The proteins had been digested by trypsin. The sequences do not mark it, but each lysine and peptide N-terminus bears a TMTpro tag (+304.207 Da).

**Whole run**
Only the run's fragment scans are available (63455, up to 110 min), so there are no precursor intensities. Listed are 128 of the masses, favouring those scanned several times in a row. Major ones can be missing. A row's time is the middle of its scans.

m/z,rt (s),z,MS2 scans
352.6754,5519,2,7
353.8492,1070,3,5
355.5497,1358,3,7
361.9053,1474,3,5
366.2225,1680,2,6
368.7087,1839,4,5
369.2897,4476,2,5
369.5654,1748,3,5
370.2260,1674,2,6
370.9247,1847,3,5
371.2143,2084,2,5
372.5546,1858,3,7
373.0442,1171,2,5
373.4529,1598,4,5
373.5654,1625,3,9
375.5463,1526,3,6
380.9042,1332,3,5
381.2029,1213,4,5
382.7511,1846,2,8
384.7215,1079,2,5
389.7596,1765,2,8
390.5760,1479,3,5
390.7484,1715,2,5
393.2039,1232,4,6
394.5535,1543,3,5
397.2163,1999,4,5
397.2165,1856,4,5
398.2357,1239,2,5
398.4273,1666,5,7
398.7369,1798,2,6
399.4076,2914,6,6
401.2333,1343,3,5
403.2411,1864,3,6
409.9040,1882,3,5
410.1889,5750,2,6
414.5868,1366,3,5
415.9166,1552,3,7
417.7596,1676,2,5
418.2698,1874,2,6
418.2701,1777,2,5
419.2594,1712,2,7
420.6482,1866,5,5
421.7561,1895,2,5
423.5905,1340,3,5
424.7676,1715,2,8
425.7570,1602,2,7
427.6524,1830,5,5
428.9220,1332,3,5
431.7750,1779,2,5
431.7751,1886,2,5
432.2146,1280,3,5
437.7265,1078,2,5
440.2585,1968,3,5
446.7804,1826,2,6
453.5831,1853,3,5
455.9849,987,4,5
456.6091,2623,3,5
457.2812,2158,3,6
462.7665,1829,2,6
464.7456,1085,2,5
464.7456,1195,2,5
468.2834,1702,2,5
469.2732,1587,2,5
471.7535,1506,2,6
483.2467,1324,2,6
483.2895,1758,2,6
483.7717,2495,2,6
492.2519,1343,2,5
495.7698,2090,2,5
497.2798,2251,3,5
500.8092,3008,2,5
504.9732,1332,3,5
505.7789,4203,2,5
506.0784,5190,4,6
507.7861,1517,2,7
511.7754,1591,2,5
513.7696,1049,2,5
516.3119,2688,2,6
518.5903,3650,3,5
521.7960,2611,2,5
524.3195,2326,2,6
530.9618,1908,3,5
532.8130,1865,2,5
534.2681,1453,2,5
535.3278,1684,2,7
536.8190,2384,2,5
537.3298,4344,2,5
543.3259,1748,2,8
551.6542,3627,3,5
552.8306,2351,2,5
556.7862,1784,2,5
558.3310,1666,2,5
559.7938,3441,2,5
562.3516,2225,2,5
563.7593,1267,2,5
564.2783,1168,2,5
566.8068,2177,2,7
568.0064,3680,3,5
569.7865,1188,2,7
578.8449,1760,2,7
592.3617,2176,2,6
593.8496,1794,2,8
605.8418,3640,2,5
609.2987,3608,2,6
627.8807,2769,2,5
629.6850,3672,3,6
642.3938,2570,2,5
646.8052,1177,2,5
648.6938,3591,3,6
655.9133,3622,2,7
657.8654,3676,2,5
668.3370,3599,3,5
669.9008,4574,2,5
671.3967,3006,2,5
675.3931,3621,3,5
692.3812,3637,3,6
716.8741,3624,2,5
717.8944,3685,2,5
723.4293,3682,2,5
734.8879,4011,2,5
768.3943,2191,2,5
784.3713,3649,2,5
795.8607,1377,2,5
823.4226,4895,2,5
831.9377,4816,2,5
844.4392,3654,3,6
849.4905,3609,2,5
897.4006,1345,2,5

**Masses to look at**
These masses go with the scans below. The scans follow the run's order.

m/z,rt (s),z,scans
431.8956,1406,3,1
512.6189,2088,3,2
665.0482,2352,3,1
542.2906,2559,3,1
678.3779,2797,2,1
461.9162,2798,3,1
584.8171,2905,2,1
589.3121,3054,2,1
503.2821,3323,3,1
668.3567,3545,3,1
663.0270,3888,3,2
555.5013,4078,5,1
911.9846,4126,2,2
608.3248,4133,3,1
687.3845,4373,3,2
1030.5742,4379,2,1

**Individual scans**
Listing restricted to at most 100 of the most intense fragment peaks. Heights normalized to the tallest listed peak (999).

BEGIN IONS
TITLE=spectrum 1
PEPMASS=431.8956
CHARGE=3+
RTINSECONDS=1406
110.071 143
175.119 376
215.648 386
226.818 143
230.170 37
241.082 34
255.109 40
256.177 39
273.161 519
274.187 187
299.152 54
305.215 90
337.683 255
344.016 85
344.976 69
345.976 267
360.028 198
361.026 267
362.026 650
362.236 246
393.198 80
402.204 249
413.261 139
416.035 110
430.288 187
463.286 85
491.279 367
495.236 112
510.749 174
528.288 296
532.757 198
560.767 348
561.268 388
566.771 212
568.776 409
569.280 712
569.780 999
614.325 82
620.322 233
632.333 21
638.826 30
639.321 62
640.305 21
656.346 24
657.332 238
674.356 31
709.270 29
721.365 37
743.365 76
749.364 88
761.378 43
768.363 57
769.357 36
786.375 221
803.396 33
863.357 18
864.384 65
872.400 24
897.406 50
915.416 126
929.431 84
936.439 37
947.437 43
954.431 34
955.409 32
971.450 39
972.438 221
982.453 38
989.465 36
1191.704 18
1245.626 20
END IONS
Peaks accounted for:
y1 175.12
y3²⁺ 215.65
y2-H2O 256.18
y4²⁺ 273.16
y2 274.19
intact tag 305.22
y5²⁺ 337.68
b1 362.24
y6-H2O²⁺ 393.20
y6²⁺ 402.20
y3-NH3 413.26
y3 430.29
a2 463.29
b2 491.28
b6²⁺ 510.75
y4-NH3 528.29
b3 620.32
y5-H2O 656.35
y5-NH3 657.33
y5 674.36
a4 721.37
b4 749.36
y6-NH3 786.38
y6 803.40
b5 864.38
y7-NH3 915.42
Best hit: GEEEDRVR
Reliability: 99%

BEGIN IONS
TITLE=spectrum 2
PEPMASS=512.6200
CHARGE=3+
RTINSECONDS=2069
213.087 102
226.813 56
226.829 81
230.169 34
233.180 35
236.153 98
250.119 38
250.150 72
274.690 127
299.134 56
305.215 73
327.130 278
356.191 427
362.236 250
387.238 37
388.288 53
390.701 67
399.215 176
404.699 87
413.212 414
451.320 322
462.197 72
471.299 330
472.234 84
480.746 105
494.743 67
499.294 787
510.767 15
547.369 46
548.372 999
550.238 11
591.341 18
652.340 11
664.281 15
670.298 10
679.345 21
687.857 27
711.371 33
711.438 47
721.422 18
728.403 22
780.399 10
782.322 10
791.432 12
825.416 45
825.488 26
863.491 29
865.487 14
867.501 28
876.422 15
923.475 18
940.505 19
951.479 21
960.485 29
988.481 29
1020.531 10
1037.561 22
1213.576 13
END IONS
Peaks accounted for:
internal PD 213.09
b2²⁺ 250.15
y2²⁺ 274.69
intact tag 305.22
internal PDN 327.13
b4²⁺ 356.19
b1 362.24
b5-NH3²⁺ 404.70
b5²⁺ 413.21
y1 451.32
a2 471.30
b6²⁺ 494.74
b2 499.29
y6-NH3²⁺ 510.77
y2 548.37
b4 711.37
y3 711.44
b5 825.42
y5-NH3 923.48
y5 940.51
a6 960.49
b6 988.48
y6-NH3 1020.53
y6 1037.56
Best hit: GHPDNYPK
Reliability: 99%

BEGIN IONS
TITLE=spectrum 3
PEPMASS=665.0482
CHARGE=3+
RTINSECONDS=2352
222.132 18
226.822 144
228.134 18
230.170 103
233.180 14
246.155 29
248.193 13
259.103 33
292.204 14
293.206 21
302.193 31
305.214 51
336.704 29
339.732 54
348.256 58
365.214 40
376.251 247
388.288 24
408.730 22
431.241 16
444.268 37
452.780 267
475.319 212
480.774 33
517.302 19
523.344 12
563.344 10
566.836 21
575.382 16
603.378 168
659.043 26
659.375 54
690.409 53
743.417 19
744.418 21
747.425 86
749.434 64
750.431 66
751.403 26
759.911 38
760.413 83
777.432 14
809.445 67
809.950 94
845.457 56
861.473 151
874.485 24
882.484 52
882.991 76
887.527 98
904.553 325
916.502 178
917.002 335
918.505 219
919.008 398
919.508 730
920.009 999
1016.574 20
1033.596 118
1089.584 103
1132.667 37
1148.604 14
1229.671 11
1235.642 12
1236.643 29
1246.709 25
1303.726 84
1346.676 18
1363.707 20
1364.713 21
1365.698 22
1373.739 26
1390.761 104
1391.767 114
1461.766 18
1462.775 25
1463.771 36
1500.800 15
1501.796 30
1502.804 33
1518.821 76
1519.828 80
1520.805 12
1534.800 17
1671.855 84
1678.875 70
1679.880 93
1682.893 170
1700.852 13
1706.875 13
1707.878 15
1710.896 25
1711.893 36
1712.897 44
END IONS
Peaks accounted for:
y2 246.16
internal SGN 259.10
intact tag 305.21
y3²⁺ 339.73
a1 348.26
b1 376.25
y5-NH3²⁺ 444.27
y5²⁺ 452.78
b2 475.32
y6²⁺ 517.30
y7²⁺ 566.84
a3 575.38
b3 603.38
prec-H2O³⁺ 659.04
prec-NH3³⁺ 659.38
b4 690.41
b5 747.43
y11-NH3²⁺ 751.40
y11²⁺ 759.91
y12²⁺ 809.45
y12²⁺ 13C 809.95
b6 861.47
y5-NH3 887.53
y5 904.55
y6-NH3 1016.57
y6 1033.60
b8 1089.58
y7 1132.67
y8-NH3 1229.67
y8 1246.71
y9 1303.73
y10-NH3 1373.74
y10 1390.76
y10 13C 1391.77
y11-H2O 1500.80
y11-NH3 1501.80
y11-NH3 13C 1502.80
y11 1518.82
y11 13C 1519.83
Best hit: AVQSGNVEPEKAR
Reliability: 99%

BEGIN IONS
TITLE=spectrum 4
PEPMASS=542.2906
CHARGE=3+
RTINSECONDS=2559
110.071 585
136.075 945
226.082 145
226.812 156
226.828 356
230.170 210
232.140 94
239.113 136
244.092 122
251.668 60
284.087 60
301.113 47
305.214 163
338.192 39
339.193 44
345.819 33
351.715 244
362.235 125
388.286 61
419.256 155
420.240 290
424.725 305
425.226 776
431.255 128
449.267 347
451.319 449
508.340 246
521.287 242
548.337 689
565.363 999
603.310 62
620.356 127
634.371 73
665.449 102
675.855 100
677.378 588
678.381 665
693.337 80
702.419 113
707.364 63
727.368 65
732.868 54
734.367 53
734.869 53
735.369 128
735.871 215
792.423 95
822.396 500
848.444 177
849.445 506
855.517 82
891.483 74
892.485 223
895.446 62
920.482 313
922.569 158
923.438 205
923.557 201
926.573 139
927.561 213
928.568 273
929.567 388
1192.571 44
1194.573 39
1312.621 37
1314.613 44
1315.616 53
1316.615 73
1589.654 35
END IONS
Peaks accounted for:
imm H 110.07
intact tag 305.21
y4²⁺ 351.72
b1 420.24
y1 451.32
y2 508.34
b2 521.29
y3-NH3 548.34
y3 565.36
y8²⁺ 603.31
y4 702.42
b3 707.36
b4 822.40
a5 895.45
b5 923.44
Best hit: DTWDTHGGK
Reliability: 99%

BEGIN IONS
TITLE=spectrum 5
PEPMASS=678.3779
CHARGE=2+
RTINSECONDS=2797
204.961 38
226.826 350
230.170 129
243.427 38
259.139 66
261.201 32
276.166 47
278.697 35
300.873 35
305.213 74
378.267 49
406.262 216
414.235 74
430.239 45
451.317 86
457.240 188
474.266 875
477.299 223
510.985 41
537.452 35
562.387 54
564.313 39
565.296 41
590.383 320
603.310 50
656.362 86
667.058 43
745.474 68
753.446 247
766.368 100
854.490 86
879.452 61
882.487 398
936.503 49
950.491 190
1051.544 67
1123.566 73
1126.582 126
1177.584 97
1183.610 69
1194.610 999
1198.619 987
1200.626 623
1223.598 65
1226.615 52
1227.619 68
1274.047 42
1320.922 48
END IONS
Peaks accounted for:
y2-NH3 259.14
y2 276.17
intact tag 305.21
a1 378.27
b1 406.26
y4-NH3 457.24
y4 474.27
b2 477.30
a3 562.39
b3 590.38
y5 603.31
b4 753.45
y6 766.37
a5 854.49
y7 879.45
b5 882.49
y8 950.49
Best hit: TAIYEPTTR
Reliability: 99%

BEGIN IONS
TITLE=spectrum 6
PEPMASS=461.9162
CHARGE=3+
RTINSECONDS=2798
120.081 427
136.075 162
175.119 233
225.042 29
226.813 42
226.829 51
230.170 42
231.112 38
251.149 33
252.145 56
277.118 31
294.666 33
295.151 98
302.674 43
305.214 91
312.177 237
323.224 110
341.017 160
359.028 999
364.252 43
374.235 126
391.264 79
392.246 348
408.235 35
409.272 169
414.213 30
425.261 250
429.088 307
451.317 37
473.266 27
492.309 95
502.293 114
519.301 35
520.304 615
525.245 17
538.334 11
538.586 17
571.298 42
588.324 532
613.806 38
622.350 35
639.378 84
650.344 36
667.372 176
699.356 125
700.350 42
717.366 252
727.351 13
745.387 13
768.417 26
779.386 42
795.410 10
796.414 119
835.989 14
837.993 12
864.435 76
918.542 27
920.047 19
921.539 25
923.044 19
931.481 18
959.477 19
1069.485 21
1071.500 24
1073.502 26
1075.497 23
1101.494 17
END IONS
Peaks accounted for:
imm F 120.08
imm Y 136.08
y1 175.12
internal IH 251.15
internal FE 277.12
y4²⁺ 294.67
y2-NH3 295.15
intact tag 305.21
y2 312.18
a1 364.25
b1 392.25
y3-NH3 408.24
internal YIH 414.21
y3 425.26
a2 492.31
b2-H2O 502.29
b2 520.30
y4-NH3 571.30
y4 588.32
a3 639.38
b3-NH3 650.34
b3 667.37
y5-H2O 699.36
y5 717.37
a4 768.42
b4-NH3 779.39
b4 796.41
y6 864.44
a5 931.48
b5 959.48
Best hit: SQFEYIHR
Reliability: 99%

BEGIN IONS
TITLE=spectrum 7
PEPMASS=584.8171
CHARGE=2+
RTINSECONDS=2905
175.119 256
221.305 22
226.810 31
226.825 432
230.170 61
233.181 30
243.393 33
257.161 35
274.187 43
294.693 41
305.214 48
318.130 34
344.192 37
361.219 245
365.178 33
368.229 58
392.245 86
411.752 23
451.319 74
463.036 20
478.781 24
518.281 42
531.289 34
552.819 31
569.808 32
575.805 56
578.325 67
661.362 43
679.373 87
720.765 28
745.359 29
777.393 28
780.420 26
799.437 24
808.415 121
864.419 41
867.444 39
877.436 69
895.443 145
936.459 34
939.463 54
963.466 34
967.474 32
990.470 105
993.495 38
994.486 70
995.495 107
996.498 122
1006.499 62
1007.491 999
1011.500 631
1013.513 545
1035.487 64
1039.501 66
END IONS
Peaks accounted for:
y1 175.12
y2-NH3 257.16
y2 274.19
intact tag 305.21
internal TES 318.13
y3-NH3 344.19
y3 361.22
b1 392.25
b2 578.33
b3-H2O 661.36
b3 679.37
y6 777.39
a4 780.42
b4 808.42
b5-H2O 877.44
b5 895.44
Best hit: SWTESVR
Reliability: 99%

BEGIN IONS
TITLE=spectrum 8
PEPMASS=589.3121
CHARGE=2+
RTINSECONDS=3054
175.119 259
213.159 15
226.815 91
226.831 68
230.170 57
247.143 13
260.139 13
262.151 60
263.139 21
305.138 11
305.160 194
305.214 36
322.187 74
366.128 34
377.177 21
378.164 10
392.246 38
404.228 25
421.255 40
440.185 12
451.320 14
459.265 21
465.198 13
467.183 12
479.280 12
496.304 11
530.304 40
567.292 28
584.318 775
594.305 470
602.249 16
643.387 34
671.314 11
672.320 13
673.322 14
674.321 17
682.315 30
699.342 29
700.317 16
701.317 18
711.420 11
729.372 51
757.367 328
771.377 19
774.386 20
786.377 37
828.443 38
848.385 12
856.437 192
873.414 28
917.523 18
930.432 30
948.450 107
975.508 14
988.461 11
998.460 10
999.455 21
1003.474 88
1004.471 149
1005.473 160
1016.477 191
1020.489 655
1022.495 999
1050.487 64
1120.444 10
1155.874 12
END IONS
Peaks accounted for:
y1 175.12
internal VF 247.14
internal YV 263.14
y2-NH3 305.16
intact tag 305.21
y2 322.19
internal SDY 366.13
internal DYV 378.16
b1 392.25
y3-NH3 404.23
y3 421.26
internal SDYV 465.20
b2 479.28
y4-NH3 567.29
y4 584.32
b3 594.31
y5-NH3 682.32
y5 699.34
a4 729.37
b4 757.37
y6 786.38
a5 828.44
b5 856.44
Best hit: SSDYVFR
Reliability: 99%

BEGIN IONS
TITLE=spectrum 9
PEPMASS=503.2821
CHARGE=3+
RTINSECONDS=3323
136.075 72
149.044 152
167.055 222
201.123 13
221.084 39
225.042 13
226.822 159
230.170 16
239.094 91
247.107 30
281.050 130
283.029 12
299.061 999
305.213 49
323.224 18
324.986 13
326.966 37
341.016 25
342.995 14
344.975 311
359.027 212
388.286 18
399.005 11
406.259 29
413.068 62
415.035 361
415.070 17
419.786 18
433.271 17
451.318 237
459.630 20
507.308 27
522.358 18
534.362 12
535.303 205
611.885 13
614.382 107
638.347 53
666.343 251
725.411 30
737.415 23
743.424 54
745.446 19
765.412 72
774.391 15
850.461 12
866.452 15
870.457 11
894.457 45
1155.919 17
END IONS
Peaks accounted for:
imm Y 136.08
intact tag 305.21
b1 406.26
y1 451.32
a2 507.31
b2 535.30
y2 614.38
a3 638.35
b3 666.34
y3-H2O 725.41
a4 737.42
y3 743.42
b4 765.41
b5 894.46
Best hit: TEMVEYK
Reliability: 99%

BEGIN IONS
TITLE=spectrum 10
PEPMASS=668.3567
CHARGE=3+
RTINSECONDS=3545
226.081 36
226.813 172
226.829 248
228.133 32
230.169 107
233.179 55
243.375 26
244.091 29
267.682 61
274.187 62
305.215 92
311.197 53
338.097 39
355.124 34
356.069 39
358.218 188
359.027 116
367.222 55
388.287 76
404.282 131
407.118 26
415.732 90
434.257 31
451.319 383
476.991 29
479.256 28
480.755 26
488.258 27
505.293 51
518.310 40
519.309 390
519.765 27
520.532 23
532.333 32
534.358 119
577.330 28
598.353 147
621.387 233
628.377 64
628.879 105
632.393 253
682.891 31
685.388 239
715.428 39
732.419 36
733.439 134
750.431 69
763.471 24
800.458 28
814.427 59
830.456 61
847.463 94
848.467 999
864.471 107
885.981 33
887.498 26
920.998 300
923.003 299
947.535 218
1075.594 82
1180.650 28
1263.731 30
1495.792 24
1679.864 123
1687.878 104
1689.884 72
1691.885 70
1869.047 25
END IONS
Peaks accounted for:
internal NE-H2O 226.08
internal VQ 228.13
internal NE 244.09
intact tag 305.22
b1 404.28
y1 451.32
b2 519.31
y6-H2O²⁺ 519.77
y2-CH4SO 534.36
y2 598.35
y3-CH4SO 621.39
b3 632.39
y3 685.39
b4-H2O 715.43
b4 733.44
y4-CH4SO 750.43
y4 814.43
b5-H2O 830.46
b5 848.47
y5-CH4SO 864.47
b6 947.54
b7 1075.59
Best hit: VDLTDVQNESM[Oxidation]K
Reliability: 99%

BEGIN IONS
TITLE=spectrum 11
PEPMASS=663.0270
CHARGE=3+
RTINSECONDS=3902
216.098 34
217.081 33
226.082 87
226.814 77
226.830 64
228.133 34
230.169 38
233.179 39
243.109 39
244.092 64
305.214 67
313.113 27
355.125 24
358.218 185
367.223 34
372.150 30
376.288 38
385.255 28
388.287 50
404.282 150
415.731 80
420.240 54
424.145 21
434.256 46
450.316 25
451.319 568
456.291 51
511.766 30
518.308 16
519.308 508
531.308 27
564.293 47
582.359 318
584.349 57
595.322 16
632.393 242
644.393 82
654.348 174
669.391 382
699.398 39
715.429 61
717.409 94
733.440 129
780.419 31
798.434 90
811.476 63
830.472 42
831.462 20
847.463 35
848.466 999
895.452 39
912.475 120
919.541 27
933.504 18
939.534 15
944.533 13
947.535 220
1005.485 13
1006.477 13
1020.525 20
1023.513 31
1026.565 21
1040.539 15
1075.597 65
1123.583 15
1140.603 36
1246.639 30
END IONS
Against scan 10, this peptide measures about 15.99 Da lighter. The peaks in common include scan 10's b1, b2, b3, b4, b5, b6, b7 and y1. Moved by the same mass: that scan's y2 to 582.36, y3 to 669.39, y4 to 798.43.
Peaks accounted for:
internal NE-CO 216.10
internal TD 217.08
internal NE-H2O 226.08
internal VQ 228.13
internal QN 243.11
internal NE 244.09
intact tag 305.21
internal QNE 372.15
a1 376.29
b1 404.28
y1 451.32
y6-H2O²⁺ 511.77
b2 519.31
y2 582.36
b3 632.39
y3 669.39
b4-H2O 715.43
b4 733.44
y4-H2O 780.42
y4 798.43
b5 848.47
y5-NH3 895.45
y5 912.48
a6 919.54
b6 947.54
y6-NH3 1023.51
y6 1040.54
b7 1075.60
Best hit: VDLTDVQNESMK
Reliability: 99%

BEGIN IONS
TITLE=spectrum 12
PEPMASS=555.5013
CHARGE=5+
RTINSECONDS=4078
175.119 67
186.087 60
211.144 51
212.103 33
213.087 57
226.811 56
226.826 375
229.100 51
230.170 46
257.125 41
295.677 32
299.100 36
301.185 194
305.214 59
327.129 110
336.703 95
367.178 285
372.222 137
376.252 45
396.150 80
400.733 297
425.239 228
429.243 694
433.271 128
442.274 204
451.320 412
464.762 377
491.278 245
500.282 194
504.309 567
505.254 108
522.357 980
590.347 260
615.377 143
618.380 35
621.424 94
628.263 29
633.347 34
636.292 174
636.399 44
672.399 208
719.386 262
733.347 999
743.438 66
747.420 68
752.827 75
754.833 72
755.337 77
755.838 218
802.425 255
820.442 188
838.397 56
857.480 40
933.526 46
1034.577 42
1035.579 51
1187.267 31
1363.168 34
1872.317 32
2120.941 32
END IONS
Peaks accounted for:
internal AGG 186.09
internal AAGG 257.13
intact tag 305.21
internal DPN 327.13
internal PLVD 425.24
b2 433.27
y1 451.32
b3 504.31
y2 522.36
y3 621.42
b5 672.40
b6 743.44
b8 857.48
y7 1034.58
y7 13C 1035.58
Best hit: GAAPAAGGAAAGGMPLVDPNDSVAK
Reliability: 90%

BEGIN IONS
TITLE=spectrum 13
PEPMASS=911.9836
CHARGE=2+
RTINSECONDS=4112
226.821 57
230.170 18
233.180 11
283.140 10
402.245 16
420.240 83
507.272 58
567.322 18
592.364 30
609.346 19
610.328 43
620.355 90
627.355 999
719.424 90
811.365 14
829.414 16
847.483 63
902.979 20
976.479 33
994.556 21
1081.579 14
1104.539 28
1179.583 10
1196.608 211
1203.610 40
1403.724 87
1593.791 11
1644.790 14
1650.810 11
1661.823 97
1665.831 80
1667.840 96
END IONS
Peaks accounted for:
internal PQG 283.14
y4 402.25
b1 420.24
b2 507.27
a3 592.36
y6-NH3 610.33
b3 620.36
y6 627.36
b4 719.42
y8 829.41
b5 847.48
prec-H2O²⁺ 902.98
y9 976.48
b6 994.56
b7 1081.58
y10 1104.54
b8-NH3 1179.58
b8 1196.61
y11 1203.61
y13 1403.72
Best hit: DSIVQFSDPQGLGR
Reliability: 99%

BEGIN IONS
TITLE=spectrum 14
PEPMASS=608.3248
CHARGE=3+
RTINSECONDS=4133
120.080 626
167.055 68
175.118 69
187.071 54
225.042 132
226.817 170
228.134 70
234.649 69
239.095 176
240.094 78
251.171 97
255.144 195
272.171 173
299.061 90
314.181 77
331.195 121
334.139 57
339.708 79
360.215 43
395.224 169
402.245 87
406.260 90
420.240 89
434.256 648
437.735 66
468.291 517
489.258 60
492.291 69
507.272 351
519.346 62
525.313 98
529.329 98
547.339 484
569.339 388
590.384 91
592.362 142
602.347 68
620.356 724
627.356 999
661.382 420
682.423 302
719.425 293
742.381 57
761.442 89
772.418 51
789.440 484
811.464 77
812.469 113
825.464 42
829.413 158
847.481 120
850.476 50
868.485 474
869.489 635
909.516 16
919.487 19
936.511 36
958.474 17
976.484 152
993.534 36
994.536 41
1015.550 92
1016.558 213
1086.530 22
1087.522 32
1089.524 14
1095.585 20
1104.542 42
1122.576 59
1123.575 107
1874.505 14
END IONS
The same neutral mass as scan 13, in a different charge state and at about the same time. The peaks in common include that scan's b3, b4, b5, y4, y6, y8, y9 and y10.
Peaks accounted for:
imm F 120.08
y1 175.12
internal GLG 228.13
y6²⁺ 314.18
y4 402.25
b1 420.24
b2-H2O 489.26
b2 507.27
a3 592.36
b3-H2O 602.35
b3 620.36
y6 627.36
b4 719.43
y7 742.38
y8 829.41
b5 847.48
y9-H2O 958.47
y9 976.48
y10-H2O 1086.53
y10-NH3 1087.52
y10 1104.54
Best hit: DSIVQFSDPQGLGR
Reliability: 99%

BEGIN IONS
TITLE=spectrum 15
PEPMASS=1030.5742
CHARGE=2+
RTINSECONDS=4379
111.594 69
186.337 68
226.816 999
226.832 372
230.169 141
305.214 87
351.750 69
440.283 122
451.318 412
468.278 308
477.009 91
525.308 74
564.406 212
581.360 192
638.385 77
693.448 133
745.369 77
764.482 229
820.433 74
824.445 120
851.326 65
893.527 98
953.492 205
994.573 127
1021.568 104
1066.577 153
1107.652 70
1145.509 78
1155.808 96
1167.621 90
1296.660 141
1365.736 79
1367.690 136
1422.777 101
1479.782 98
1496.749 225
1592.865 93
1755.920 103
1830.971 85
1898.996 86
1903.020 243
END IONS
Peaks accounted for:
intact tag 305.21
a1 440.28
y1 451.32
b1 468.28
y2 564.41
b2 581.36
b3 638.39
y3 693.45
y4 764.48
b5 824.45
y5 893.53
b6 953.49
y6 994.57
prec-H2O²⁺ 1021.57
b7 1066.58
y7 1107.65
b8 1167.62
b9 1296.66
y9 1365.74
b10 1367.69
y10 1422.78
y11 1479.78
b11 1496.75
y12 1592.87
Best hit: YLGGEELTEAEIK
Reliability: 99%

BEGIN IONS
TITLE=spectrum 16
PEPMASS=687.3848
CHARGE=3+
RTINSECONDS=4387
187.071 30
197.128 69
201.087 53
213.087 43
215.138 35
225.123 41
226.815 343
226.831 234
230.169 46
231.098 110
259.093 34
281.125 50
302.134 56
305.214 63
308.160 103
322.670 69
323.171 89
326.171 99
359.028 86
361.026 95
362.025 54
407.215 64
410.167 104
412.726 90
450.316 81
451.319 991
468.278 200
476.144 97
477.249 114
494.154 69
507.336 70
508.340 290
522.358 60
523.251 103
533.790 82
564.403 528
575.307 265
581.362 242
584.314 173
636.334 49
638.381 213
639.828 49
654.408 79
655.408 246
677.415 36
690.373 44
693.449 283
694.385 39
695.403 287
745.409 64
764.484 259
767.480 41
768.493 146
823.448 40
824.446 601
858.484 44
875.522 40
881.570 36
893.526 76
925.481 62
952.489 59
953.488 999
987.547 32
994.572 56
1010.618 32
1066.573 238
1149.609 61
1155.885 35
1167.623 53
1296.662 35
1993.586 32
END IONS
The same neutral mass as scan 15, in a different charge state and at about the same time. The peaks in common include that scan's b8, b9, y1, y2, y3, y4, y5 and y6.
Peaks accounted for:
internal GE 187.07
internal LT-H2O 197.13
internal EA 201.09
internal TE-H2O 213.09
internal LT 215.14
internal TE 231.10
internal EE 259.09
internal TEA 302.13
intact tag 305.21
y1 451.32
b1 468.28
y2 564.40
b2 581.36
b3 638.38
y3 693.45
b4 695.40
y4 764.48
b5 824.45
y5-H2O 875.52
y5 893.53
b6 953.49
y6 994.57
b7 1066.57
b8-H2O 1149.61
b8 1167.62
b9 1296.66
Best hit: YLGGEELTEAEIK
Reliability: 99%

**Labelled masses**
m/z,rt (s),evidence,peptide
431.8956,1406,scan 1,GEEEDRVR
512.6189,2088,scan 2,GHPDNYPK
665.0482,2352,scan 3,AVQSGNVEPEKAR
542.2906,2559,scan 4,DTWDTHGGK
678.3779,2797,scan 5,TAIYEPTTR
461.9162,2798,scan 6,SQFEYIHR
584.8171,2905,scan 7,SWTESVR
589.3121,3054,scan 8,SSDYVFR
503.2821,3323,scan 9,TEMVEYK
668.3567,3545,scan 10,VDLTDVQNESM[Oxidation]K
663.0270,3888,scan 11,VDLTDVQNESMK
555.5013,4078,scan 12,GAAPAAGGAAAGGMPLVDPNDSVAK
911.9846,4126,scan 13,DSIVQFSDPQGLGR
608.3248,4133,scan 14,DSIVQFSDPQGLGR
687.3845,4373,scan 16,YLGGEELTEAEIK
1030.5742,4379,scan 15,YLGGEELTEAEIK